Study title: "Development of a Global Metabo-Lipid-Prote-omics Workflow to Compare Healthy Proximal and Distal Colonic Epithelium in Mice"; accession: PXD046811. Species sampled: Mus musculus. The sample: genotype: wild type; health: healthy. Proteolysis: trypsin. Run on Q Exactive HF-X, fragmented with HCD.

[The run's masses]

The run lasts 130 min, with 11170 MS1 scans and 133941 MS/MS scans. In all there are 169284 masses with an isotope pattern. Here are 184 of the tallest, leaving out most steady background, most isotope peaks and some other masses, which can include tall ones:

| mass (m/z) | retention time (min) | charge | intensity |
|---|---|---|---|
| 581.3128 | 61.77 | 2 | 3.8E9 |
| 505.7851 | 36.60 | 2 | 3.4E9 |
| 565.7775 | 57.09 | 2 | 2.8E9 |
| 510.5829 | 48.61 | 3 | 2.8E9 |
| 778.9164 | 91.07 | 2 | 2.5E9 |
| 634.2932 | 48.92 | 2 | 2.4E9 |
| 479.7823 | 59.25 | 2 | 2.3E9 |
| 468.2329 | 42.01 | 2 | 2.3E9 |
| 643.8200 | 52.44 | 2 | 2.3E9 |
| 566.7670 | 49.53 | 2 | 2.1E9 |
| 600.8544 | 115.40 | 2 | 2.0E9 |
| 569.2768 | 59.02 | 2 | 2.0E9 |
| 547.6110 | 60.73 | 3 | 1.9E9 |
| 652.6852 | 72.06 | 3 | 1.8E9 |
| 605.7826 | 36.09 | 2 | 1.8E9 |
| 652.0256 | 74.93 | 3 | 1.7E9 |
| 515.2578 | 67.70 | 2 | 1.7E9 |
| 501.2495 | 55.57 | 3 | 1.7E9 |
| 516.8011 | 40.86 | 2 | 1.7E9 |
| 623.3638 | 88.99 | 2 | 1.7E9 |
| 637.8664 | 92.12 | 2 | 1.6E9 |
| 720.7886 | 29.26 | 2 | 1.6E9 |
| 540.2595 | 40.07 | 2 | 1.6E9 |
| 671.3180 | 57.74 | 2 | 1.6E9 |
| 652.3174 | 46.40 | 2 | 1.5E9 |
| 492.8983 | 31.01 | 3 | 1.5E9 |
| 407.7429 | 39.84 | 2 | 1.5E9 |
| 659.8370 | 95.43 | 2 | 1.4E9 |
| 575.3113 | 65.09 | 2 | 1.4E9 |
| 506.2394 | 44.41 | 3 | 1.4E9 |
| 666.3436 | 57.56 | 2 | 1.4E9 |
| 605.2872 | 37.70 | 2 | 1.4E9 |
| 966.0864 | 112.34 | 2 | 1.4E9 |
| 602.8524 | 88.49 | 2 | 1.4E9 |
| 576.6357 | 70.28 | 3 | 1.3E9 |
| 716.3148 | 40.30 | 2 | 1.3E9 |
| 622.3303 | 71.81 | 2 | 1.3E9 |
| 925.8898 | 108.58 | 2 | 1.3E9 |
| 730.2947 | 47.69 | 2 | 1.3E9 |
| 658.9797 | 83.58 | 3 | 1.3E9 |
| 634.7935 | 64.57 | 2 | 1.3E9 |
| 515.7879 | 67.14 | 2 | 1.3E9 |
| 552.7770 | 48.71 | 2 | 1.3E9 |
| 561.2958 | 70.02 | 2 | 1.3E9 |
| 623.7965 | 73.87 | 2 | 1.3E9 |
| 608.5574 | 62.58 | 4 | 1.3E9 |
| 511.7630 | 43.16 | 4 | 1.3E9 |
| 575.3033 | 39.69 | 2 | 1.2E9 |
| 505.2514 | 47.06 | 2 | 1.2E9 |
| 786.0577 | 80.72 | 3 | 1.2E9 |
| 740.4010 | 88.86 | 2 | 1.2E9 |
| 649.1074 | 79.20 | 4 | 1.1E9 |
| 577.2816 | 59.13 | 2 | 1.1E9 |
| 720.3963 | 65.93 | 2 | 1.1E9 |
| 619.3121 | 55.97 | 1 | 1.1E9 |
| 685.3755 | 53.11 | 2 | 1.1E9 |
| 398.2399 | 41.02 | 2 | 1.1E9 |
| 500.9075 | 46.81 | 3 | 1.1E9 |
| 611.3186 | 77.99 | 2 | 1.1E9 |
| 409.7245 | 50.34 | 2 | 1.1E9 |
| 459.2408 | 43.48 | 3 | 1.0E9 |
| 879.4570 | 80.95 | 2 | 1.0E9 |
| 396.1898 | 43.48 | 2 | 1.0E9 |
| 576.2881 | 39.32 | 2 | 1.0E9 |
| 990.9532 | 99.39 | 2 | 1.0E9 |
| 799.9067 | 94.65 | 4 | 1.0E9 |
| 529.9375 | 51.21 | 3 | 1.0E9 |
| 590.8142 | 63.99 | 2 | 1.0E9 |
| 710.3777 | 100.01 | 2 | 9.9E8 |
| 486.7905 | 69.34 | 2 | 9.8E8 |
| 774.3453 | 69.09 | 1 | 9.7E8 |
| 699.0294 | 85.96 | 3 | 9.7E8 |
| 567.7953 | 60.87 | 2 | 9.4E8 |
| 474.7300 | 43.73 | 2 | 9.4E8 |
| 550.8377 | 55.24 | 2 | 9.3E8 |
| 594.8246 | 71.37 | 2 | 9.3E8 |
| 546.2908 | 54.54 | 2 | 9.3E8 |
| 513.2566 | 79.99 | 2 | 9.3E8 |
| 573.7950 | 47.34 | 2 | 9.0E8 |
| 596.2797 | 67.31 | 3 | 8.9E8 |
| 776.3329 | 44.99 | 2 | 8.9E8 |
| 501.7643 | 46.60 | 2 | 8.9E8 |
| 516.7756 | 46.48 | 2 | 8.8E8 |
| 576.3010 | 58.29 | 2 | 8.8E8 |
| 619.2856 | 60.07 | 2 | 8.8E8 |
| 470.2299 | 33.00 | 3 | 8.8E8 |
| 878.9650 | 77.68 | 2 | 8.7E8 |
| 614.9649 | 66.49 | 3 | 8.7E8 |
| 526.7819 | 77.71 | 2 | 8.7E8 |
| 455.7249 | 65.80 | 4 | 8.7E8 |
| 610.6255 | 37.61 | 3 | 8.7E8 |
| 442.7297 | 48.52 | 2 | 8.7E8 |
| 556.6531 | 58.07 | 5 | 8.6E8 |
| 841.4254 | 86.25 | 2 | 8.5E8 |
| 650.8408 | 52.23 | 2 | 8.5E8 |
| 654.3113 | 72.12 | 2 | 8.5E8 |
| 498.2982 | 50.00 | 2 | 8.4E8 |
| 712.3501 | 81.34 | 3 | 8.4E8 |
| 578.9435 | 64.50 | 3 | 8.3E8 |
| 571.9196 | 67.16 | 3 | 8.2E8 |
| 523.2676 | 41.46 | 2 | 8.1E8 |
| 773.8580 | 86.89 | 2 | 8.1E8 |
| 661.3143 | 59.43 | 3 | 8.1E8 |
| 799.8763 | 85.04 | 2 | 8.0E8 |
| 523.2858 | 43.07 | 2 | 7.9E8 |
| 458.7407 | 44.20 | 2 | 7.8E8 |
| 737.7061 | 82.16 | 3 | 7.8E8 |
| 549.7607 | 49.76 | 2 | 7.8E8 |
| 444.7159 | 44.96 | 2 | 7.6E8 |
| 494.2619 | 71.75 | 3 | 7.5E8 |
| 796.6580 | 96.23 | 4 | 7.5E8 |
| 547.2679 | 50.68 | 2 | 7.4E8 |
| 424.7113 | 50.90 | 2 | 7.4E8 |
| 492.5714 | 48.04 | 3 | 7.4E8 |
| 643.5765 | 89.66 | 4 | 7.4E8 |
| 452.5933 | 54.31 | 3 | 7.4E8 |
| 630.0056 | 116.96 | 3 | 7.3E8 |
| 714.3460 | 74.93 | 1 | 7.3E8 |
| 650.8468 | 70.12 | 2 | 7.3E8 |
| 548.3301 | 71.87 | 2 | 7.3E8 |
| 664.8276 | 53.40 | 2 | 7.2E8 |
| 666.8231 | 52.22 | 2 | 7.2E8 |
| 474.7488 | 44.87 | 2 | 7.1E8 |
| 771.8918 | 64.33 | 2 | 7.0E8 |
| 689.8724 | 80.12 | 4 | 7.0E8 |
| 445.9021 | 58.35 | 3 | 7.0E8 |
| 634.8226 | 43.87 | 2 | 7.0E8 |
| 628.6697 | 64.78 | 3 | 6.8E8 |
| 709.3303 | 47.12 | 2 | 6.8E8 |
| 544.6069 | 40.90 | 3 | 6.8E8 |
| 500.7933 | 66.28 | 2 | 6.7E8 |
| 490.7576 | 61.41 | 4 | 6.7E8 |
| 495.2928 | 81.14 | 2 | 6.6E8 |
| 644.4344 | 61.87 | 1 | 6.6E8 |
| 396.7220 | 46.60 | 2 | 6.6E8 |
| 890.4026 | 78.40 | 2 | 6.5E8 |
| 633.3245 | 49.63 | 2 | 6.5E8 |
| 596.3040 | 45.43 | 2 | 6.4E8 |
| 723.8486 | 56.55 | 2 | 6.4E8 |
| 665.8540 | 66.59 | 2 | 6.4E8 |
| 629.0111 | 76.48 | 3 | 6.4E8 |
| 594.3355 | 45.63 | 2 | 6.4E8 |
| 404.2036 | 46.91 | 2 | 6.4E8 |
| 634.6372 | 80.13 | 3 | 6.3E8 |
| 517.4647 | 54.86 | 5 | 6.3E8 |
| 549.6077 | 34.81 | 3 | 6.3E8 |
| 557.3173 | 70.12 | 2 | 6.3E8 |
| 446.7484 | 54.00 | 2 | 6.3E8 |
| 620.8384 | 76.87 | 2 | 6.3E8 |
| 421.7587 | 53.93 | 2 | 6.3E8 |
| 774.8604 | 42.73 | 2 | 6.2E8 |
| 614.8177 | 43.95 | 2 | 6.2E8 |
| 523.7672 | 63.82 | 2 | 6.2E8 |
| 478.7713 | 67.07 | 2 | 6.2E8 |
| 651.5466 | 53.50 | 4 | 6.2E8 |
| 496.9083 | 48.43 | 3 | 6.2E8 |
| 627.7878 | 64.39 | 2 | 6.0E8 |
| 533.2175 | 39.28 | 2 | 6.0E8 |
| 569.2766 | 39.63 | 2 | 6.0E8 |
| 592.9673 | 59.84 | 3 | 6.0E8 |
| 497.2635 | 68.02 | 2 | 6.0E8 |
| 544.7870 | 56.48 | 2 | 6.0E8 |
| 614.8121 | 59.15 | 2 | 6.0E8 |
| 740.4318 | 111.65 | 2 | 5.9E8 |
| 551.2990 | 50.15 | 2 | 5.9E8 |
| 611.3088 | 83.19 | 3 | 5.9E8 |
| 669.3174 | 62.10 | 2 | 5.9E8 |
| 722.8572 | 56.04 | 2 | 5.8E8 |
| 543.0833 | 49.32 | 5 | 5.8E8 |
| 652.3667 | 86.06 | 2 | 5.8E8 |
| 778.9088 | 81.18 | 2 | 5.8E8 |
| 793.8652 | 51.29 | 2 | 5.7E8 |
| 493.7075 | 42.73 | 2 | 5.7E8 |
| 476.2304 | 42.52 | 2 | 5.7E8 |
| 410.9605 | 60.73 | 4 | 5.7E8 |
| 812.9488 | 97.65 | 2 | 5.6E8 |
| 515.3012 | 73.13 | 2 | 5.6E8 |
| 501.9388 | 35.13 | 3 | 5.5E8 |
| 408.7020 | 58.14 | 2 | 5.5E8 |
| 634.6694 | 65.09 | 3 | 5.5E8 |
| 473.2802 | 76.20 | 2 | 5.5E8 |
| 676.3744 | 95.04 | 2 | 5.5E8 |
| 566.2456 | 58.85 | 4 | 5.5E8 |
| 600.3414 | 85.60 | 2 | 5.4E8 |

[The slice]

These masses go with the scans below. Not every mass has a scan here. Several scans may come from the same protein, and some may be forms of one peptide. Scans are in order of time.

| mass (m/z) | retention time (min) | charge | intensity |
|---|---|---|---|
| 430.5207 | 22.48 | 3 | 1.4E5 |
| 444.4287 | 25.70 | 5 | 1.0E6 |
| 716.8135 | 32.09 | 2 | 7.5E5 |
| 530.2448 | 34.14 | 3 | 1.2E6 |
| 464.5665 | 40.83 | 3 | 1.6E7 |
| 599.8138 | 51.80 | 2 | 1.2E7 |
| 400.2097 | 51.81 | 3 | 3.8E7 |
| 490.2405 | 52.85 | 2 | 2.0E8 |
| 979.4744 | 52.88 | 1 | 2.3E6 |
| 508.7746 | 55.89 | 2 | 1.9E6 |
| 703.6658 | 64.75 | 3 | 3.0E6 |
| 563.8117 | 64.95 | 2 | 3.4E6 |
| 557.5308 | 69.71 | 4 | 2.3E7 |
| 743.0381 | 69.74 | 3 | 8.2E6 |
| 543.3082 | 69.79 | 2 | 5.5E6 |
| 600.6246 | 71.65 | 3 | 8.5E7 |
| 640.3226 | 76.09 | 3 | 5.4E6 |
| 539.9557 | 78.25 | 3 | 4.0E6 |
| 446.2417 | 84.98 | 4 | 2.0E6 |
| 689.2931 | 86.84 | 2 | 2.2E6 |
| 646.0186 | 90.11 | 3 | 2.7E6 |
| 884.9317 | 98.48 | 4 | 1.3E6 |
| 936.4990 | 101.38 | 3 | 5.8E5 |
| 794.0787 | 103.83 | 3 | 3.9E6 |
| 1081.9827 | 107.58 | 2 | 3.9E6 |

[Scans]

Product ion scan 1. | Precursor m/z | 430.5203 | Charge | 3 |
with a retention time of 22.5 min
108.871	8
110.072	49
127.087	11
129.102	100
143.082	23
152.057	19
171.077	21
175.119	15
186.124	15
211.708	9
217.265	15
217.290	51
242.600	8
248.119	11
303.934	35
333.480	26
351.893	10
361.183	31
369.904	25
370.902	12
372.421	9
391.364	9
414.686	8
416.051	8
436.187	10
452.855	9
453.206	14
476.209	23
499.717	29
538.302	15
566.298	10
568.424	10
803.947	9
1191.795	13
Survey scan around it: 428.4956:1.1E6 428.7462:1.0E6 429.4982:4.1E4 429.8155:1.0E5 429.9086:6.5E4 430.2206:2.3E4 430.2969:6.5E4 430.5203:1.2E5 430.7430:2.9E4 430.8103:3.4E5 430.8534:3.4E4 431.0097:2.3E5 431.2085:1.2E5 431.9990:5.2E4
Fragment assignments: -
Interpretation: none found

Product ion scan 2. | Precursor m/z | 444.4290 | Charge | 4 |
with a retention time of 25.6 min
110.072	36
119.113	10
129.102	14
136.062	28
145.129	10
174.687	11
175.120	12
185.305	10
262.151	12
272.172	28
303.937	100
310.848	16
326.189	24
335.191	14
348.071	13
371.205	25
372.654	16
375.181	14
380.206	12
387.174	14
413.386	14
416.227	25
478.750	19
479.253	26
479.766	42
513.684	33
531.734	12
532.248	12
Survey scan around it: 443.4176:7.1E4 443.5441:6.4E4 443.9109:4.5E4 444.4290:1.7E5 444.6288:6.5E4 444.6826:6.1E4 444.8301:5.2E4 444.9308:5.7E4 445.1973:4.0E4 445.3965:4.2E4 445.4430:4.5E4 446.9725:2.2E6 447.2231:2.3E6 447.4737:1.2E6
Fragment assignments: -
Interpretation: none found

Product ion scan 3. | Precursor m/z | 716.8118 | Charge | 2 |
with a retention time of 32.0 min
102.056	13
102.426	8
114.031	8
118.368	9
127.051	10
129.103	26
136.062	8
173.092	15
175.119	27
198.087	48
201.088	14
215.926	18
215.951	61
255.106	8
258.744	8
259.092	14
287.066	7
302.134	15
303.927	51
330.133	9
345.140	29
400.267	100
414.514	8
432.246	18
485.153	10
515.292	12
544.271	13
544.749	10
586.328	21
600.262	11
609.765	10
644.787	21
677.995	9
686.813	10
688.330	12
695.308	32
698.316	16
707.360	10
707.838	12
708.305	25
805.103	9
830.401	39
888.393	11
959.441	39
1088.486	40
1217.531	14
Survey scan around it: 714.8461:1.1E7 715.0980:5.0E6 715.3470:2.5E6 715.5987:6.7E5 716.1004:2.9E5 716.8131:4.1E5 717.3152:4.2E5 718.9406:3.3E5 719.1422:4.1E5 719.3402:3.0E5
Fragment assignments:
198.087	b2-H2O
1088.486	y10
959.441	y9
345.140	b3
175.119	y1
708.305	precursor-NH3^2
1217.531	y11
102.056	immonium E
600.262	y11-H2O^2
544.749	y10^2
Interpretation: QSEESPADDGELR (confidence 0.90)
From: Transcriptional regulator ATRX (Atrx, Q61687)

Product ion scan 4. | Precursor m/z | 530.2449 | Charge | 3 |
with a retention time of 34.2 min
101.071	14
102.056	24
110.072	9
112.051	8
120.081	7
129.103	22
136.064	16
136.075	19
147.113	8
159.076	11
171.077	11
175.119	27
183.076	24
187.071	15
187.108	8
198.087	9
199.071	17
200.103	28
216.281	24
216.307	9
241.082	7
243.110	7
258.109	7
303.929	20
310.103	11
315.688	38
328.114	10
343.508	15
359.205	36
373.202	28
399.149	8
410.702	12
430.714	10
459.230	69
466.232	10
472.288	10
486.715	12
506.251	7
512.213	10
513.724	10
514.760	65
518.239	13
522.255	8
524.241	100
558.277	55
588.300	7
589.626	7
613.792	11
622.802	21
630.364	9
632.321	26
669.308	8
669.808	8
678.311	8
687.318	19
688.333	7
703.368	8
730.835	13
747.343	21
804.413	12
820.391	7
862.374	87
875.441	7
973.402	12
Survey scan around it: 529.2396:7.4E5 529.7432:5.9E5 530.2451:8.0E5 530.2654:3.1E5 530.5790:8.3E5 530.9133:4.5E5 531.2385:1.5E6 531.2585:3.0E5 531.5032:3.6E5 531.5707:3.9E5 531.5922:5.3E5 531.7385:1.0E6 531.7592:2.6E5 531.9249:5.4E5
Fragment assignments:
524.241	precursor-H2O^3
514.760	y9^2
558.277	y10^2
315.688	y5^2
373.202	y6^2
175.119	y1
102.056	immonium E
622.802	y11^2
687.318	y12^2
199.071	b2-NH3
101.071	a1
730.835	y13^2
613.792	y11-H2O^2
466.232	y8^2
328.114	b3-NH3
430.714	y7^2
198.087	b2-H2O
630.364	y5
678.311	y12-H2O^2
399.149	int PADD
506.251	y9-NH3^2
Interpretation: QSEESPADDGELRR (confidence 0.99)
From: Transcriptional regulator ATRX (Atrx, Q61687)
Another precursor seems to contribute: AQDDC[Carbamidomethyl]LPSR [z=2] - b2 200.103, y3 359.205, y4 472.288, y5 632.321, y6 747.343, y7 862.374

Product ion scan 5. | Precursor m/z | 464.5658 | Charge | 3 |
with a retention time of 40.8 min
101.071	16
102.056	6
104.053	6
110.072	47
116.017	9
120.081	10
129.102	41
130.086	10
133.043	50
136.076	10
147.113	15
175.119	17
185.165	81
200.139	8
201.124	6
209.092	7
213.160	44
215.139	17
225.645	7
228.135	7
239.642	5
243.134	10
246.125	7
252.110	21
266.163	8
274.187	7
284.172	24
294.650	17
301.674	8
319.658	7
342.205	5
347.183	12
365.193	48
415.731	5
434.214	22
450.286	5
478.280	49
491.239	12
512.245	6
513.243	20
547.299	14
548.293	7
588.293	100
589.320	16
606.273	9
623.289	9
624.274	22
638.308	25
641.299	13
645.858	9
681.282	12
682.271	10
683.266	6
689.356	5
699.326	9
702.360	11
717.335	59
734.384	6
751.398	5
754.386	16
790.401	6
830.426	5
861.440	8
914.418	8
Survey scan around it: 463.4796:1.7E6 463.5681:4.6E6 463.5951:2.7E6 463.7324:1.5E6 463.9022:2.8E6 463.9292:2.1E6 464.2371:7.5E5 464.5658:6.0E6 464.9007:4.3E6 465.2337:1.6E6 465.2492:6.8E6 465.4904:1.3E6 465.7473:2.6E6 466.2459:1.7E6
Fragment assignments:
133.043	immonium C(cam)
478.280	b4
365.193	b3
110.072	immonium H
129.102	y1-H2O
638.308	b5
284.172	y2
624.274	y5-NH3
252.110	b2
513.243	y4
754.386	y6
101.071	immonium Q
147.113	y1
641.299	y5
347.183	b3-H2O
130.086	y1-NH3
623.289	b10^2
914.418	y7
861.440	b7-H2O
266.163	y2-H2O
319.658	b5^2
751.398	b6
239.642	b4^2
450.286	a4
Interpretation: HNIIC[Carbamidomethyl]LQNDHK (confidence 0.99)
From: 26S proteasome non-ATPase regulatory subunit 9 (Psmd9, Q9CR00)
Another precursor seems to contribute: VIEPGC[Carbamidomethyl]VR [z=2] - y1 175.119, b2 213.160, y2 274.187, b3 342.205, y4 491.239, y5 588.293, y6 717.335

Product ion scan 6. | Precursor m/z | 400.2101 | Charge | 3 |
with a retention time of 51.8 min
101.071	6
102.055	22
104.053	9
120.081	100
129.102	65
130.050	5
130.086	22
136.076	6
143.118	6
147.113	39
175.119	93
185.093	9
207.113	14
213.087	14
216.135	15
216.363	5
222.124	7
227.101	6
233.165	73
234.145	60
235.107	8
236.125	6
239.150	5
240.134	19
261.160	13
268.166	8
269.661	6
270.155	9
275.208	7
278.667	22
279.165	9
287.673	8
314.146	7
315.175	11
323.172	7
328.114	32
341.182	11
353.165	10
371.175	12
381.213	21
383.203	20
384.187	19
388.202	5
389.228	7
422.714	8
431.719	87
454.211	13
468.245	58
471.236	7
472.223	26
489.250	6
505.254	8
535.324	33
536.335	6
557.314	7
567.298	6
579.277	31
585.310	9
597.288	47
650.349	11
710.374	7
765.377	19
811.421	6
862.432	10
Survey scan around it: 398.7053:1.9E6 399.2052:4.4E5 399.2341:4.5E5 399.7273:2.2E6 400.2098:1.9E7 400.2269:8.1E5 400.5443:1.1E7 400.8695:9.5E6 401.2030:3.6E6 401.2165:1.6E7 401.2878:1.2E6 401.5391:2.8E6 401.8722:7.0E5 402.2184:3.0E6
Fragment assignments:
120.081	b2-H2O^2
129.102	y1-H2O
234.145	y2
468.245	y4
597.288	y5
147.113	y1
579.277	y5-H2O
472.223	b4-NH3
102.055	immonium E
130.086	y1-NH3
381.213	y3
240.134	b2-NH3
216.135	y2-H2O
207.113	int SF-CO
371.175	b3-NH3
585.310	b5-NH3
104.053	immonium M
235.107	int SF
710.374	y6
471.236	b4-H2O
811.421	y7
489.250	b4
101.071	a1
236.125	b4-H2O^2
239.150	b2-H2O
388.202	b3
Interpretation: QKMTLESFSK (confidence 0.99)
From: Glutathione S-transferase omega-1 (Gsto1, O09131)

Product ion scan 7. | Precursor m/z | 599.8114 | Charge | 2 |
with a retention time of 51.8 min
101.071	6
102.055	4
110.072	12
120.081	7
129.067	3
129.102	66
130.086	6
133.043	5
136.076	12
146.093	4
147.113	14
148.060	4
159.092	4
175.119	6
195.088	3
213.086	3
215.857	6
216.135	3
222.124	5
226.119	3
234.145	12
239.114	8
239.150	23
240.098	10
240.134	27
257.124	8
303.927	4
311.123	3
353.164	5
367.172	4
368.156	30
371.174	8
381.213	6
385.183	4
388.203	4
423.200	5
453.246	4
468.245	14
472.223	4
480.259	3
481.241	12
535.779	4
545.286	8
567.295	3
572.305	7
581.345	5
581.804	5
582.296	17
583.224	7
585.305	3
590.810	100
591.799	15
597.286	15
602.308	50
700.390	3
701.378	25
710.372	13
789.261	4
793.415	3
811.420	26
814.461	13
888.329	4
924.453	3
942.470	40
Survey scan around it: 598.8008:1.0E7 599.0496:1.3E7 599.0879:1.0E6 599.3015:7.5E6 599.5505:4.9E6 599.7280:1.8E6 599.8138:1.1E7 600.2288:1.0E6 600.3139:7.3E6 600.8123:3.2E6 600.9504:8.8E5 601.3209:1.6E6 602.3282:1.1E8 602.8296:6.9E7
Same neutral mass as scan 6, at another charge and at about the same time. Recurring here: scan 6's b3, y1, y2, y3, y4, y5, y6 and y7.
Fragment assignments:
590.810	precursor-H2O^2
129.102	y1-H2O
240.134	b2-NH3
811.420	y7
239.150	b2-H2O
597.286	y5
468.245	y4
147.113	y1
710.372	y6
234.145	y2
371.174	b3-NH3
120.081	immonium F
101.071	a1
130.086	y1-NH3
381.213	y3
535.779	y9^2
102.055	immonium E
388.203	b3
472.223	b4-NH3
924.453	y8-H2O
216.135	y2-H2O
793.415	y7-H2O
585.305	b5-NH3
Interpretation: QKMTLESFSK (confidence 0.99)
From: Glutathione S-transferase omega-1 (Gsto1, O09131)

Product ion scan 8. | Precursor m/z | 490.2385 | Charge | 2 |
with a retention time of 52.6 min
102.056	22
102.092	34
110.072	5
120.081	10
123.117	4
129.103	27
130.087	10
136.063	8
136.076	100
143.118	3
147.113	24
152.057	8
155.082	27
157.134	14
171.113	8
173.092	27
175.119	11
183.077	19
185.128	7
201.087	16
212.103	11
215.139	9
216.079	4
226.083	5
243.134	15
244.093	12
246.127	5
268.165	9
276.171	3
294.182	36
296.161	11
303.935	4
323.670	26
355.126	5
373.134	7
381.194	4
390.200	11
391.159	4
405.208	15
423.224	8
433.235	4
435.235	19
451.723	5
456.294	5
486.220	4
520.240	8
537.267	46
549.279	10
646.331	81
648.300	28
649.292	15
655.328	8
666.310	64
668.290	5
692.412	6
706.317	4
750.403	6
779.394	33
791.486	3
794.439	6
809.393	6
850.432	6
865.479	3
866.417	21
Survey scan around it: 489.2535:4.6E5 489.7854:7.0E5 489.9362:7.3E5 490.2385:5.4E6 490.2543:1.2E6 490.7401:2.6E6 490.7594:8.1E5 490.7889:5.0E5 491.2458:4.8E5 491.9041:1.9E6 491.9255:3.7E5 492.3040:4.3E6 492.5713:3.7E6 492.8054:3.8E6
Fragment assignments:
666.310	y5
537.267	y4
294.182	y2
779.394	y6
648.300	y5-H2O
129.103	y1-H2O
173.092	a2
147.113	y1
102.056	a1
183.077	b2-H2O
201.087	b2
243.134	int LE
157.134	int AL-CO
244.093	int EN
296.161	b3-H2O
390.200	y6^2
120.081	immonium F
130.087	y1-NH3
215.139	int LE-CO
520.240	y4-NH3
423.224	y3
185.128	int AL
373.134	int ENE
850.432	y7
355.126	int ENE-H2O
226.083	int EN-H2O
668.290	b6-H2O
391.159	int NEF
486.220	int LENE
381.194	y6-H2O^2
276.171	y2-H2O
Interpretation: EALENEFK (confidence 0.99)
From: Glutathione S-transferase omega-1 (Gsto1, O09131)

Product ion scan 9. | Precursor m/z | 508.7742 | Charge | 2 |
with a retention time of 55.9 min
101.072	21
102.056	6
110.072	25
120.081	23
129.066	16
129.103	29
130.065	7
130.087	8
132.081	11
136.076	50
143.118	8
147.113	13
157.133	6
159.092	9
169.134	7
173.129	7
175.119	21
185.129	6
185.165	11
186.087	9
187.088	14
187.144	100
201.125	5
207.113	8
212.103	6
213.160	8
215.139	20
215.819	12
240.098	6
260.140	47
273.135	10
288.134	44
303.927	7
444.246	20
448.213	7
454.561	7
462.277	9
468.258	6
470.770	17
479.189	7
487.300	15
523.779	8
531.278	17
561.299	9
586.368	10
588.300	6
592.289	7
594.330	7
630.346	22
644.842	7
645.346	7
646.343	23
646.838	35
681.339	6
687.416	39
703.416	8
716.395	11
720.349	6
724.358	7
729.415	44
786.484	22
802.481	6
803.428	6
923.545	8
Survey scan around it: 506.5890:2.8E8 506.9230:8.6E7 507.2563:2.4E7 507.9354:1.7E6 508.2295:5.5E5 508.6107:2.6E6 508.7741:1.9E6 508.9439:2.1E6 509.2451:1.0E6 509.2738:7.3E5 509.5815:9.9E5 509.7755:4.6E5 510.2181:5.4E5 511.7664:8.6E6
Fragment assignments:
260.140	a2
729.415	y7
288.134	b2
129.103	y1-H2O
630.346	y6
444.246	y4
531.278	y5
147.113	y1
159.092	immonium W
130.087	y1-NH3
102.056	immonium E
468.258	b4-H2O
Interpretation: TWVVSPAEK (confidence 0.99)
From: Epidermal growth factor receptor substrate 15 (Eps15, P42567)
Another precursor seems to contribute: TLQEEHVTVAQLR [z=3] - y1 175.119, b2 215.139, y4 487.300, y5 586.368, y6 687.416, y7 786.484, y8 923.545

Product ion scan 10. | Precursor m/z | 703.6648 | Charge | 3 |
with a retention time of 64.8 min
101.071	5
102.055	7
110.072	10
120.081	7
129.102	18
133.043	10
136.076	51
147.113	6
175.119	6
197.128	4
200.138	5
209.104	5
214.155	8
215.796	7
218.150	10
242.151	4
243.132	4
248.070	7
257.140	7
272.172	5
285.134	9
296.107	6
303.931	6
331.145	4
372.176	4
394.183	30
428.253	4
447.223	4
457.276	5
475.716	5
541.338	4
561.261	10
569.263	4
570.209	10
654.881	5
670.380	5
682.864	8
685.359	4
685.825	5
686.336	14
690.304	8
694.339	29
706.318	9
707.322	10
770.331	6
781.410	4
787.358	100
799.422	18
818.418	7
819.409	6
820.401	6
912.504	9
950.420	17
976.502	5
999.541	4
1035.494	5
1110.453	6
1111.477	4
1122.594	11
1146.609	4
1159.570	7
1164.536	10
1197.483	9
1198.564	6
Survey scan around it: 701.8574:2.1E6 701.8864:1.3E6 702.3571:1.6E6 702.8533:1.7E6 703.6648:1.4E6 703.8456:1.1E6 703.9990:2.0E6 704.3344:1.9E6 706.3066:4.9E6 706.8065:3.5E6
Fragment assignments:
787.358	y7
136.076	immonium Y
394.183	y7^2
129.102	y1-H2O
799.422	b7
950.420	y8
218.150	y2
133.043	immonium C(cam)
561.261	y5
1197.483	y10
912.504	b8
690.304	y6
248.070	int SC[Carbamidomethyl]
1159.570	b10
102.055	immonium E
1110.453	y9
147.113	y1
770.331	y7-NH3
200.138	b2
670.380	b6
475.716	y8^2
243.132	int LE
372.176	int LEE
541.338	b5
428.253	b4
999.541	b9
447.223	y4
781.410	b7-H2O
Interpretation: AKEVLEEISC[Carbamidomethyl]YPENNDAK (confidence 0.99)
From: Peripheral plasma membrane protein CASK (Cask, O70589)

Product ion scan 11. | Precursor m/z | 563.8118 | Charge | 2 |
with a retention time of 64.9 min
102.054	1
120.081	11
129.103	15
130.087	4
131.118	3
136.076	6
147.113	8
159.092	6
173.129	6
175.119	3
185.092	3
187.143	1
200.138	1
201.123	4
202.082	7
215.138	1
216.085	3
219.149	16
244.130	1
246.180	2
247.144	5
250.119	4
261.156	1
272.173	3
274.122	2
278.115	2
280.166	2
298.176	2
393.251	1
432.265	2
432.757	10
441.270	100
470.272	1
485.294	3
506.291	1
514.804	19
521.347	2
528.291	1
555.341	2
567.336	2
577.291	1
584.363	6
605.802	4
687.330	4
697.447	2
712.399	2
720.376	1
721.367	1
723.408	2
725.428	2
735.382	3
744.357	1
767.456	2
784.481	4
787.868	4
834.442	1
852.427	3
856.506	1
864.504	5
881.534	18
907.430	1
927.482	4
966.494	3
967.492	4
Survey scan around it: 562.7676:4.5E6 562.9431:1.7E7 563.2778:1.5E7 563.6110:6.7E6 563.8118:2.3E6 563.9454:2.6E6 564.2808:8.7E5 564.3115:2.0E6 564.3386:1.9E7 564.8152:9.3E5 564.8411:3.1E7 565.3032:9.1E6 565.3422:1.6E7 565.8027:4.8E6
Fragment assignments:
129.103	y1-H2O
120.081	immonium F
147.113	y1
136.076	immonium Y
130.087	y1-NH3
927.482	y7
200.138	b2
528.291	y8^2
102.054	immonium E
Interpretation: AKYDEIFLK (confidence 0.90)
From: Epidermal growth factor receptor substrate 15 (Eps15, P42567)
Another precursor seems to contribute: ISNYGWDQSDKFVK [z=3] - b2 201.123, y2 246.180, y3 393.251, y4 521.347, y6 723.408, y8 966.494

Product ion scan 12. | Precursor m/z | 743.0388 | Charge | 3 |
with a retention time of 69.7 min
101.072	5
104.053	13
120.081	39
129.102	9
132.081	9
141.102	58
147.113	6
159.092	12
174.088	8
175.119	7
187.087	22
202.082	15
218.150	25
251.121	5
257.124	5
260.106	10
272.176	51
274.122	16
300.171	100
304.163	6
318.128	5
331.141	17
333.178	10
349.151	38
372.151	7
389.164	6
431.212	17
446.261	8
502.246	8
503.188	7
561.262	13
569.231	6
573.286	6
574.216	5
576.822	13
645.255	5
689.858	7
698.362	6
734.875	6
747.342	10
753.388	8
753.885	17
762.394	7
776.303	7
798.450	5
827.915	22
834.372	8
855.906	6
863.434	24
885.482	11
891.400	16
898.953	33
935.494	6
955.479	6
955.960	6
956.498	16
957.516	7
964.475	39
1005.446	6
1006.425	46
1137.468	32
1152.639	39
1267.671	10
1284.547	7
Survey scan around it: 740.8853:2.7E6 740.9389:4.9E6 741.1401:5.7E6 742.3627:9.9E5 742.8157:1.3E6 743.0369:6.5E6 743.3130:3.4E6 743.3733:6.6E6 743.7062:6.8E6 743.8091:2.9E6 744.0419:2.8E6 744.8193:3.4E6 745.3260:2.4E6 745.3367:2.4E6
Fragment assignments:
300.171	b2
272.176	a2
1152.639	y11
964.475	y18^2
898.953	y17^2
218.150	y2
863.434	y16^2
827.915	y15^2
431.212	b3
753.885	y14-NH3^2
331.141	int AMQ
274.122	int MAA
104.053	immonium M
576.822	y11^2
159.092	immonium W
885.482	y8
1267.671	y12
260.106	int MQ
333.178	y3
129.102	y1-H2O
446.261	y4
502.246	b4
753.388	y14-H2O^2
762.394	y14^2
689.858	y13-NH3^2
372.151	int QQD
955.960	y18-NH3^2
573.286	b5
698.362	y13^2
389.164	int WMA
147.113	y1
318.128	int WM
798.450	y7
101.072	immonium Q
257.124	int QQ
Interpretation: LWMAAMQQDPVASSHKIDAK (confidence 0.99)
From: Glutathione S-transferase omega-1 (Gsto1, O09131)
Another precursor seems to contribute: NSFMNGSWGAEER [z=2] - y1 175.119, b2 202.082, y2 304.163, b3 349.151, y5 561.262, y6 747.342, y7 834.372, y8 891.400, y9 1005.446

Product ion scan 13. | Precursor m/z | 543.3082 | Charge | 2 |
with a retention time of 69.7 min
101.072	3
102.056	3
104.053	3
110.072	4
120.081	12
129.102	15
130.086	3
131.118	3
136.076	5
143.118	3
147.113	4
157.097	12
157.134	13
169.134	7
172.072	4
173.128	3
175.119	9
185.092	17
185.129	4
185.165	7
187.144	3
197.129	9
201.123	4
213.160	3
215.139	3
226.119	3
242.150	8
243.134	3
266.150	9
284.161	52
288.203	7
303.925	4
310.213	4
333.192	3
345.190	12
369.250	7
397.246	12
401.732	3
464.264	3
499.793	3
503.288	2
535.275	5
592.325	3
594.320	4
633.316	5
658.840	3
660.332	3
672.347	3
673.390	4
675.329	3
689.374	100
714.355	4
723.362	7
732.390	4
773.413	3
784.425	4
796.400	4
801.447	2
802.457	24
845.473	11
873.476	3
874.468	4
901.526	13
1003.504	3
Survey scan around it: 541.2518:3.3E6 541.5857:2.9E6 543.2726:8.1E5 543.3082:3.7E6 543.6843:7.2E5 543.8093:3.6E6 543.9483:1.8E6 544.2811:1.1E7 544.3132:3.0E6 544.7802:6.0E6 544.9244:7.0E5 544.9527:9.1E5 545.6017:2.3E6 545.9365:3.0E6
Fragment assignments:
689.374	y6
284.161	b3
802.457	y7
185.092	b2
901.526	y8
157.097	a2
397.246	b4
120.081	immonium F
345.190	y6^2
175.119	y1
197.129	int PV
266.150	b3-H2O
369.250	a4
185.165	int VL-CO
169.134	int PV-CO
310.213	int PVL
226.119	int PQ
464.264	y4
213.160	int VL
672.347	y6-NH3
499.793	y9^2
592.325	y5
101.072	immonium Q
401.732	y7^2
Interpretation: SPVLPQAFAR (confidence 0.99)
From: 26S proteasome non-ATPase regulatory subunit 9 (Psmd9, Q9CR00)

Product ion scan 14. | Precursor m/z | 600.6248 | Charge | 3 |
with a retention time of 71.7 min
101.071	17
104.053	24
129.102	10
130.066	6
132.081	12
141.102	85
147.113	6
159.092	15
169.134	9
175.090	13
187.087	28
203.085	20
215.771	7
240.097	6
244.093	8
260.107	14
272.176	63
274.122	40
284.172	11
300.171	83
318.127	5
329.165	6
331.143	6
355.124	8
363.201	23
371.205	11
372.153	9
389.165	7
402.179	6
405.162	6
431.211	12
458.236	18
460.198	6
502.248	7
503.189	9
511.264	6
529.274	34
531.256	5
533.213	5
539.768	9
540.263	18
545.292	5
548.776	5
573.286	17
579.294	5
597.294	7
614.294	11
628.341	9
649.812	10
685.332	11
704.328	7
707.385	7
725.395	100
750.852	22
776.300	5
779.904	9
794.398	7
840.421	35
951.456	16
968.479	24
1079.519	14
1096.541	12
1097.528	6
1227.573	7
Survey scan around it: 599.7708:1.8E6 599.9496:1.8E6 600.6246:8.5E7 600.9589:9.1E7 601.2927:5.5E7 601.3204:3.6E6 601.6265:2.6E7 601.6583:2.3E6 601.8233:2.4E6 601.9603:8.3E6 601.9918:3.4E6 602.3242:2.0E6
Against scan 12, this peptide measures about 427.24 Da lighter. Shared peaks include scan 12's b2, b3, b4, b5 and y1. Shifted by that mass, divided by the ion's charge: that scan's y7 to 371.205 (y3 here), y8 to 458.236 (y4 here), y11 to 725.395 (y7 here), y11^2 to 363.201 (y7^2 here), y12 to 840.421 (y8 here).
Fragment assignments:
725.395	y7
300.171	b2
272.176	a2
274.122	int MAA
840.421	y8
529.274	y5
104.053	immonium M
968.479	y9
363.201	y7^2
750.852	y14^2
203.085	int MA
458.236	y4
540.263	y10-NH3^2
101.071	immonium Q
573.286	b5
951.456	y9-NH3
159.092	immonium W
260.107	int MQ
1079.519	y10-NH3
175.090	int MA-CO
1096.541	y10
431.211	b3
685.332	y13^2
614.294	y11^2
284.172	y2
371.205	y3
649.812	y12^2
129.102	y1-H2O
372.153	int QQD
539.768	y10-H2O^2
628.341	y6
503.189	int MQQD
244.093	int QD
704.328	b6
707.385	y7-H2O
389.165	int WMA
502.248	b4
1227.573	y11
405.162	int MAAM
331.143	int AMQ
402.179	int AAMQ
147.113	y1
460.198	int WMAA
511.264	y5-H2O
545.292	a5
548.776	y10^2
318.127	int WM
Interpretation: LWMAAMQQDPVASSHK (confidence 0.99)
From: Glutathione S-transferase omega-1 (Gsto1, O09131)

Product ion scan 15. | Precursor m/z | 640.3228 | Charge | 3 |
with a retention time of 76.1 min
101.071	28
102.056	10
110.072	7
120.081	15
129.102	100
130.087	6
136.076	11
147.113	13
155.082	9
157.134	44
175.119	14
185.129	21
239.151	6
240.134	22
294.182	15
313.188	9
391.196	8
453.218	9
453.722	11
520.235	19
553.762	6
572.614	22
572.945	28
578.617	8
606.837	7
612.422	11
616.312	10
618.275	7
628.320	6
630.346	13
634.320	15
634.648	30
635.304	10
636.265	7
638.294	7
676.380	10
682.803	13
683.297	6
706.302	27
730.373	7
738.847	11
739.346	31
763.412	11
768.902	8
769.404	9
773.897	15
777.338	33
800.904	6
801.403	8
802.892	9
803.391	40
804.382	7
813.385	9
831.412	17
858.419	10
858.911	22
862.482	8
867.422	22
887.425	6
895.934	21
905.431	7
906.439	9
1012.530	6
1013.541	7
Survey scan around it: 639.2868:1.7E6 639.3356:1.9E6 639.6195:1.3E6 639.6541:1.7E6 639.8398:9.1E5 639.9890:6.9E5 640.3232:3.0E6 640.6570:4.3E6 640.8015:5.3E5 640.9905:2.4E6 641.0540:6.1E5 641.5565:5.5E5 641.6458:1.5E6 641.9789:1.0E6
Fragment assignments:
129.102	y1-H2O
634.648	precursor-NH3^3
240.134	b2-H2O
895.934	y15^2
520.235	y4-NH3
831.412	y14^2
120.081	immonium F
773.897	y13^2
634.320	precursor-H2O^3
294.182	y2
147.113	y1
102.056	immonium E
804.382	b14-H2O^2
887.425	y15-NH3^2
130.087	y1-NH3
Interpretation: KEDSPNLREALENEFK (confidence 0.90)
From: Glutathione S-transferase omega-1 (Gsto1, O09131)

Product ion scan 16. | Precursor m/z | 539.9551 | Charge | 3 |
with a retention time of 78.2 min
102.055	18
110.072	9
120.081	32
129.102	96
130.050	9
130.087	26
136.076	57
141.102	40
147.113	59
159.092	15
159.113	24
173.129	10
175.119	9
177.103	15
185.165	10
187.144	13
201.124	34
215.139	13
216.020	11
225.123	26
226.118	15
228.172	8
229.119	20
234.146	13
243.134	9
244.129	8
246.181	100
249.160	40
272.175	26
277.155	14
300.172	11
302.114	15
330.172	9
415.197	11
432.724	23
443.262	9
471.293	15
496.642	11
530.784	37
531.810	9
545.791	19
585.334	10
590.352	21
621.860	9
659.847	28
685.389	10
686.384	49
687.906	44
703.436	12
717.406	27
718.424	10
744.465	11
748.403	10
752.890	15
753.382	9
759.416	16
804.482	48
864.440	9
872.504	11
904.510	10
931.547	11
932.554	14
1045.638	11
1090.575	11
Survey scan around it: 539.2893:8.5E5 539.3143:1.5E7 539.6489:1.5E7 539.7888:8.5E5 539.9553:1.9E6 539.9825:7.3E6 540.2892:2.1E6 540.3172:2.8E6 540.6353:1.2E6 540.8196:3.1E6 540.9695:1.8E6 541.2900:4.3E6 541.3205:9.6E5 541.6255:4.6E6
Fragment assignments:
129.102	y1-H2O
147.113	y1
659.847	y13^2
272.175	a2
130.087	y1-NH3
545.791	y11^2
752.890	y14^2
159.092	immonium W
234.146	y2
215.139	y4-NH3^2
1090.575	y11
300.172	b2
415.197	b3
904.510	y9
Interpretation: IWDLADTDGKGVLSK (confidence 0.99)
From: Epidermal growth factor receptor substrate 15 (Eps15, P42567)

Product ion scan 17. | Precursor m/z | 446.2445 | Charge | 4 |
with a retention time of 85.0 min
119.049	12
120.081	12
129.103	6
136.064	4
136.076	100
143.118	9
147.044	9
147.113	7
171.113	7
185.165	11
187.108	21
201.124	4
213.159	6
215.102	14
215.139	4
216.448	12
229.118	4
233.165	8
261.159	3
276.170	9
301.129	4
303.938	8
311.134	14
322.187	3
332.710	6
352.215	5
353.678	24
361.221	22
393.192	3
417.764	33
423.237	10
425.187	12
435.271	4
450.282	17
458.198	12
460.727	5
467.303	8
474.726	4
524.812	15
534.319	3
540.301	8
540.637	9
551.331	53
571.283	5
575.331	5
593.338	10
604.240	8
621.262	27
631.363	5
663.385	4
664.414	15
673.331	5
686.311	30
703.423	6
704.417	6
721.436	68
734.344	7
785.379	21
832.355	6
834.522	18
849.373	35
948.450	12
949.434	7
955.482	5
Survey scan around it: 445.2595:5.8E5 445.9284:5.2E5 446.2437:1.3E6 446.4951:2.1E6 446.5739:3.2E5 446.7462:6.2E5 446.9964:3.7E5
Fragment assignments:
136.076	immonium Y
721.436	y6
551.331	y4
849.373	b7
417.764	y7^2
621.262	b5
361.221	y6^2
187.108	int DV-CO
834.522	y7
450.282	y3
664.414	y5
524.812	y9^2
311.134	b5^2
215.102	int DV
425.187	b7^2
458.198	int GRED
948.450	b8
120.081	immonium F
185.165	int VL-CO
276.170	y4^2
540.637	y14^3 iso1
143.118	int LG-CO
467.303	y8^2
540.301	y14^3
604.240	b5-NH3
734.344	b6
147.113	y1
171.113	int LG
332.710	y5^2
129.103	y1-H2O
832.355	b7-NH3
213.159	int VL
703.423	y6-H2O
704.417	y6-NH3
352.215	y6-H2O^2
201.124	int DL-CO
215.139	int LT
229.118	int DL
474.726	b8^2
Interpretation: YGREDLDVLGLTFRK (confidence 0.99)
From: Beta-arrestin-1 (Arrb1, Q8BWG8)

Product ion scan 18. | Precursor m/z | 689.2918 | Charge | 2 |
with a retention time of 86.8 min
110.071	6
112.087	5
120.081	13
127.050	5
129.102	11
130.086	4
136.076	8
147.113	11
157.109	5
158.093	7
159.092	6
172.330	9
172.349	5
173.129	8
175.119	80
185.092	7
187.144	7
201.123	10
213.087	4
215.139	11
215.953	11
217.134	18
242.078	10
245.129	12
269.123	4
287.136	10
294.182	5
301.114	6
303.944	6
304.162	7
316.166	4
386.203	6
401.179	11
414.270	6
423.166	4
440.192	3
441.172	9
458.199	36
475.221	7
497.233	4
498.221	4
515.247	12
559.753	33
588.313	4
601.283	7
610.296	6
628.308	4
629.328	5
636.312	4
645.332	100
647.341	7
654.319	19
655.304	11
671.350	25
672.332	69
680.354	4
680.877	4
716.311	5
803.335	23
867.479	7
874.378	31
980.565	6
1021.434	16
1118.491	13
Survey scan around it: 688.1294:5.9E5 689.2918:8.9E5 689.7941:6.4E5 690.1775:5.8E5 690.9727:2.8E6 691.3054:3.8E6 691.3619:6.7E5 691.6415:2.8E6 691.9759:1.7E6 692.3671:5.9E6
Fragment assignments:
559.753	y9^2
874.378	y7
803.335	y6
1021.434	y8
120.081	immonium F
1118.491	y9
129.102	y1-H2O
147.113	y1
242.078	b3-H2O
601.283	y4
127.050	b2-H2O
294.182	y2
716.311	y5
316.166	int PFA
130.086	y1-NH3
Interpretation: GSDPFASDC[Carbamidomethyl]FFK (confidence 0.99)
From: Epidermal growth factor receptor substrate 15 (Eps15, P42567)

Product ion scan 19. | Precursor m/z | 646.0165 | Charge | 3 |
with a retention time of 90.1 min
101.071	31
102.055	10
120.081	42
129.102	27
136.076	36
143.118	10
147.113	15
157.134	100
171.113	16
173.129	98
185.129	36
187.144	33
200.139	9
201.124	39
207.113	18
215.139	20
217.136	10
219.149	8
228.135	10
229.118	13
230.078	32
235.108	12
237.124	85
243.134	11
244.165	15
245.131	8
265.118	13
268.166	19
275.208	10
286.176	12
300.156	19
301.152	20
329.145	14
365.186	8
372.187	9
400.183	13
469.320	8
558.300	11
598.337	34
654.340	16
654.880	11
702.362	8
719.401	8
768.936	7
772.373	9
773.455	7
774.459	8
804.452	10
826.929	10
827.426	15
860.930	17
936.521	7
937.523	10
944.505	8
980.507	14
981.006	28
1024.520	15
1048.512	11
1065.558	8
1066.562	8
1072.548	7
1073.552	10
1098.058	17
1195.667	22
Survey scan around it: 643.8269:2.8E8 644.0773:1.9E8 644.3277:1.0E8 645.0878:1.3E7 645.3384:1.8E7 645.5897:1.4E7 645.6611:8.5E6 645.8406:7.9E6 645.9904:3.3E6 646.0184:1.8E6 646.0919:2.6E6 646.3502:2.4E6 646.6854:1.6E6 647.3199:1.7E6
Fragment assignments:
120.081	immonium F
598.337	y10^2
230.078	b3
129.102	y1-H2O
1195.667	y10
301.152	a4
244.165	y2
147.113	y1
329.145	b4
400.183	b5
654.880	y11^2
102.055	immonium E
804.452	y14^2
372.187	a5
719.401	y12^2
768.936	y13^2
Interpretation: GGDVAVELPFTLMHPKPK (confidence 0.99)
From: a variant or close relative of Beta-arrestin-1 (Arrb1, Q8BWG8)
Another precursor seems to contribute: AITVFSPDGHLFQVEYAQEAVKK [z=4] - b2 185.129, y2 275.208, b3 286.176, y7 773.455, y8 936.521, y9 1065.558

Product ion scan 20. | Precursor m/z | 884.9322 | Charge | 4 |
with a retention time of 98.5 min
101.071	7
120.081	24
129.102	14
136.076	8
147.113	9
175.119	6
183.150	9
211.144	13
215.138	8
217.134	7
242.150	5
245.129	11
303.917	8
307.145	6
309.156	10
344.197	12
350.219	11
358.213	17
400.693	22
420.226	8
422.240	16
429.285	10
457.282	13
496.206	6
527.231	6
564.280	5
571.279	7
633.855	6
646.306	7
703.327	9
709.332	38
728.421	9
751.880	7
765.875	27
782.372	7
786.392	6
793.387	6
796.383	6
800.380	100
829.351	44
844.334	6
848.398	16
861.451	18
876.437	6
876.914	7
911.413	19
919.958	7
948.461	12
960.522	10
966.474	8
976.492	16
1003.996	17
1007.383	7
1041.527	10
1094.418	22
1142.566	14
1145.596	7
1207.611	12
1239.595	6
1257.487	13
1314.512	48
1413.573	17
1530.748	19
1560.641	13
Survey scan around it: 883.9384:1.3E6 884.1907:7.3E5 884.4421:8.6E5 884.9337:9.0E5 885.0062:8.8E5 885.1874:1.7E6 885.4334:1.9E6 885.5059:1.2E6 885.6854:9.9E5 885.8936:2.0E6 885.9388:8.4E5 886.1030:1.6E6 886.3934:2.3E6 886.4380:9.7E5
Fragment assignments:
800.380	y8
709.332	b12^2
765.875	b13^2
120.081	immonium F
400.693	y8^2
1530.748	b13
911.413	y9-NH3
1003.996	y19^2
976.492	b17^2
422.240	int IPPN
129.102	y1-H2O
1142.566	y11
245.129	int PF
1041.527	y10
309.156	int PPN
703.327	y7
147.113	y1
215.138	int TL
646.306	y6
919.958	b16^2
782.372	y8-H2O
571.279	b10^2
217.134	int PF-CO
101.071	immonium Q
496.206	int PGPED
1239.595	b22-H2O^2
796.383	b7
793.387	y15^2
242.150	int LQ
Interpretation: KLGEHAC[Carbamidomethyl]PFTFEIPPNLPC[Carbamidomethyl]SVTLQPGPEDTGK (confidence 0.90)
From: Beta-arrestin-1 (Arrb1, Q8BWG8)
Another precursor seems to contribute: LPFVGYSYC[Carbamidomethyl]C[Carbamidomethyl]MAFR [z=2] - y1 175.119, b2 211.144, b3 358.213, b4 457.282, y8 1094.418, y9 1257.487, y10 1314.512, y11 1413.573, y12 1560.641

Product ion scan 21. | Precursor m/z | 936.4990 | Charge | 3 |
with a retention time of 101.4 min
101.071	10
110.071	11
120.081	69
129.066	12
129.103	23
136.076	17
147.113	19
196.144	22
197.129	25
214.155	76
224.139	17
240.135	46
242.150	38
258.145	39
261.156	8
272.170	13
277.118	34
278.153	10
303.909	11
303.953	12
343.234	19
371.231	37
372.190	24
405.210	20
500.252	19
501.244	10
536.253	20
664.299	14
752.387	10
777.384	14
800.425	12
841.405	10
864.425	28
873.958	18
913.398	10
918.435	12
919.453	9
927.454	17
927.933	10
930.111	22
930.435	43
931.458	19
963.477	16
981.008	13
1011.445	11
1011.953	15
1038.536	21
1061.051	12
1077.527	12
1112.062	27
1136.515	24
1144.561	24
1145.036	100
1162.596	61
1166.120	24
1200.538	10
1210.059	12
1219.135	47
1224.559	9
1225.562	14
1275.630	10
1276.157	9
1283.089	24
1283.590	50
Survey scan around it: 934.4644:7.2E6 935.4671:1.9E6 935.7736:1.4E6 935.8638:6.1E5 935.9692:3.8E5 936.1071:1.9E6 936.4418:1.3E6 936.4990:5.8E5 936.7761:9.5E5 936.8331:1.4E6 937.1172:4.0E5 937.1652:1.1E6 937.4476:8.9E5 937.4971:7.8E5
Fragment assignments:
120.081	immonium F
1162.596	y20^2
1219.135	y21^2
240.135	b3-H2O
258.145	b3
371.231	b4
1112.062	y19^2
129.103	y1-H2O
1038.536	y18^2
343.234	a4
147.113	y1
873.958	y15^2
981.008	y17^2
800.425	y14^2
101.071	immonium Q
Interpretation: GSLIITFDVDFPKEQLTEEAKEGIK (confidence 0.90)
From: DnaJ homolog subfamily B member 11 (Dnajb11, Q99KV1)

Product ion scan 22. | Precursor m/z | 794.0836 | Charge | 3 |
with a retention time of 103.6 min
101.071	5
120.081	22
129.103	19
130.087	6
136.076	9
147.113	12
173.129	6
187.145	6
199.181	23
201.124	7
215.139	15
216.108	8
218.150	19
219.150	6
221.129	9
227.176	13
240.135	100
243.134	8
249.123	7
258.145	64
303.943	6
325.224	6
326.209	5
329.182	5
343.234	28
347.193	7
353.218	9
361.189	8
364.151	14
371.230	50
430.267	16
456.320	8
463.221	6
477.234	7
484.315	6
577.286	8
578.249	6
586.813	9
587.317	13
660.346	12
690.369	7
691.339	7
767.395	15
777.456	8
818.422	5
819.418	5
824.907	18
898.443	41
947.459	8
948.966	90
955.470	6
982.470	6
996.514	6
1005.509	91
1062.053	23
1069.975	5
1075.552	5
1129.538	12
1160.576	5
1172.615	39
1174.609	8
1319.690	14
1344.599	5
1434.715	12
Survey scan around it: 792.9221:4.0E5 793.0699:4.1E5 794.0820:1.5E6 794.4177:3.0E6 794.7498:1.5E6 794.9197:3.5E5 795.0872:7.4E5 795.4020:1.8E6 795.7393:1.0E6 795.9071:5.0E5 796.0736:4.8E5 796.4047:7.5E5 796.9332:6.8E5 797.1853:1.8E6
Relative to scan 21, this peptide measures about 427.25 Da lighter. Shared peaks include that scan's b3, b4 and y1. Moved by the same mass, divided by the ion's charge: scan 21's y14^2 to 586.813 (y10^2 here), y15^2 to 660.346 (y11^2 here), y17^2 to 767.395 (y13^2 here), y18^2 to 824.907 (y14^2 here), y19^2 to 898.443 (y15^2 here).
Fragment assignments:
240.135	b3-H2O
1005.509	y17^2
948.966	y16^2
258.145	b3
371.230	b4
898.443	y15^2
1172.615	y10
343.234	a4
1062.053	y18^2
199.181	int LI-CO
120.081	immonium F
218.150	y2
129.103	y1-H2O
824.907	y14^2
767.395	y13^2
215.139	int IT
364.151	int TFD
1319.690	y11
227.176	int LI
587.317	y10^2 iso1
660.346	y11^2
1434.715	y12
147.113	y1
586.813	y10^2
353.218	b4-H2O
221.129	int TF-CO
456.320	a5
577.286	y5
690.369	y6
201.124	y2-NH3
477.234	int ITFD
249.123	int TF
347.193	y3
187.145	int IT-CO
130.087	y1-NH3
463.221	int TFDV
484.315	b5
819.418	y7 iso1
818.422	y7
329.182	y3-H2O
101.071	immonium Q
Interpretation: GSLIITFDVDFPKEQLTEEAK (confidence 0.99)
From: DnaJ homolog subfamily B member 11 (Dnajb11, Q99KV1)

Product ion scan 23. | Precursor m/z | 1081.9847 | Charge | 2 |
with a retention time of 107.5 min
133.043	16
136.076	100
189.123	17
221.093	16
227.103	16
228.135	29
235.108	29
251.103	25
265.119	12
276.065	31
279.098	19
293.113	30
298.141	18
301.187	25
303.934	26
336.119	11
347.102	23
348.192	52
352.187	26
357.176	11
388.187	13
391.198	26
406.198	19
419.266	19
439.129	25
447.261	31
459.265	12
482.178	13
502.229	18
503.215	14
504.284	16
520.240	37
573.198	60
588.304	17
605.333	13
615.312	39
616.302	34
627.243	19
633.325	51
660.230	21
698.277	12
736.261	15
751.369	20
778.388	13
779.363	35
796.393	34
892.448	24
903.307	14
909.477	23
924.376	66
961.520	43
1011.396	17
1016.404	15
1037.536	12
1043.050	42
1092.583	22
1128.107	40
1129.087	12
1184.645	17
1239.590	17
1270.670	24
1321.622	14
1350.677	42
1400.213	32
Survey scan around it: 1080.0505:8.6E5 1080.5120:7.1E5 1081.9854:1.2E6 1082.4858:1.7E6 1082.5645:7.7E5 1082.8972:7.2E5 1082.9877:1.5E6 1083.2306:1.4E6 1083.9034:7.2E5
Fragment assignments:
136.076	immonium Y
924.376	y8
573.198	int PEAC[Carbamidomethyl]D
633.325	b5
615.312	b5-H2O
520.240	b4
779.363	b6-NH3
796.393	b6
616.302	b5-NH3
276.065	int C[Carbamidomethyl]D
293.113	b2
228.135	int LN
352.187	y3
391.198	int YLN
251.103	int DY-CO
439.129	int C[Carbamidomethyl]DY
892.448	b7-NH3
909.477	b7
347.102	int AC[Carbamidomethyl]D
406.198	b3
279.098	int DY
627.243	y5
298.141	int PEA
502.229	b4-H2O
1239.590	b10
189.123	y2
221.093	int YG
504.284	int YLNL
133.043	immonium C(cam)
227.103	int PE
736.261	int PEAC[Carbamidomethyl]DY
503.215	b4-NH3
388.187	b3-H2O
605.333	a5
265.119	a2
698.277	y6
1037.536	b8
357.176	int LQD
336.119	int DYG
Interpretation: EYLNLYLQDSPEAC[Carbamidomethyl]DYGL (confidence 0.99)
From: Glutathione S-transferase omega-1 (Gsto1, O09131)

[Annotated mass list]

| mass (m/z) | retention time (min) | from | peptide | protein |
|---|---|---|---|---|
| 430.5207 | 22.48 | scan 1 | unknown | - |
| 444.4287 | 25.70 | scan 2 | unknown | - |
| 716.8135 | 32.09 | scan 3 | QSEESPADDGELR | Atrx |
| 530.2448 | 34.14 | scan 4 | QSEESPADDGELRR | Atrx |
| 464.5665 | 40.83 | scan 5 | HNIIC[Carbamidomethyl]LQNDHK | Psmd9 |
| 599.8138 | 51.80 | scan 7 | QKMTLESFSK | Gsto1 |
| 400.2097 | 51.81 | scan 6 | QKMTLESFSK | Gsto1 |
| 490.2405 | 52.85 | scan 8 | EALENEFK | Gsto1 |
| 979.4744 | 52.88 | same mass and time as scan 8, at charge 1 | EALENEFK | Gsto1 |
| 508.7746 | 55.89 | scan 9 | TWVVSPAEK | Eps15 |
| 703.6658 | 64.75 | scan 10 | AKEVLEEISC[Carbamidomethyl]YPENNDAK | Cask |
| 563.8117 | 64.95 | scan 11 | AKYDEIFLK | Eps15 |
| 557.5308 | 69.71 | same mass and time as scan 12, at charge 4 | LWMAAMQQDPVASSHKIDAK | Gsto1 |
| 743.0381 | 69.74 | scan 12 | LWMAAMQQDPVASSHKIDAK | Gsto1 |
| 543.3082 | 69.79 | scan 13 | SPVLPQAFAR | Psmd9 |
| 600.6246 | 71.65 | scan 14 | LWMAAMQQDPVASSHK | Gsto1 |
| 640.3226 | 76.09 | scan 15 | KEDSPNLREALENEFK | Gsto1 |
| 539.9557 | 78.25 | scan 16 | IWDLADTDGKGVLSK | Eps15 |
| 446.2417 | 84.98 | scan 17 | YGREDLDVLGLTFRK | Arrb1 |
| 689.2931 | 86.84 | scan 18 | GSDPFASDC[Carbamidomethyl]FFK | Eps15 |
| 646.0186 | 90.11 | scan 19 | GGDVAVELPFTLMHPKPK | a variant or close relative of Arrb1 |
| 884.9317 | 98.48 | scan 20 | KLGEHAC[Carbamidomethyl]PFTFEIPPNLPC[Carbamidomethyl]SVTLQPGPEDTGK | Arrb1 |
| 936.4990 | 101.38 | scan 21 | GSLIITFDVDFPKEQLTEEAKEGIK | Dnajb11 |
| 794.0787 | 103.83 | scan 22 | GSLIITFDVDFPKEQLTEEAK | Dnajb11 |
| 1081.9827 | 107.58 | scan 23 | EYLNLYLQDSPEAC[Carbamidomethyl]DYGL | Gsto1 |

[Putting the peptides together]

- Scans 3 and 4: 2 peptides of Transcriptional regulator ATRX (Atrx, Q61687). These scans cover residues 1286-1299 of its 2476 residues.
- Scans 5 and 13: 2 peptides of 26S proteasome non-ATPase regulatory subunit 9 (Psmd9, Q9CR00). These scans cover residues 77-87 and 128-137 of its 222 residues.
- Scans 6, 7, 8, 12, 14, 15 and 23: 6 peptides of Glutathione S-transferase omega-1 (Gsto1, O09131). These scans cover residues 113-122, 136-151, 200-219 and 223-240 of its 240 residues.
- Scans 9, 11, 16 and 18: 4 peptides of Epidermal growth factor receptor substrate 15 (Eps15, P42567). These scans cover residues 56-70, 217-234 and 649-660 of its 897 residues.
- Scans 17, 19 and 20: 3 peptides of Beta-arrestin-1 (Arrb1, Q8BWG8) or of its close relatives.
- Scans 21 and 22: 2 peptides of DnaJ homolog subfamily B member 11 (Dnajb11, Q99KV1). These scans cover residues 316-340 of its 358 residues.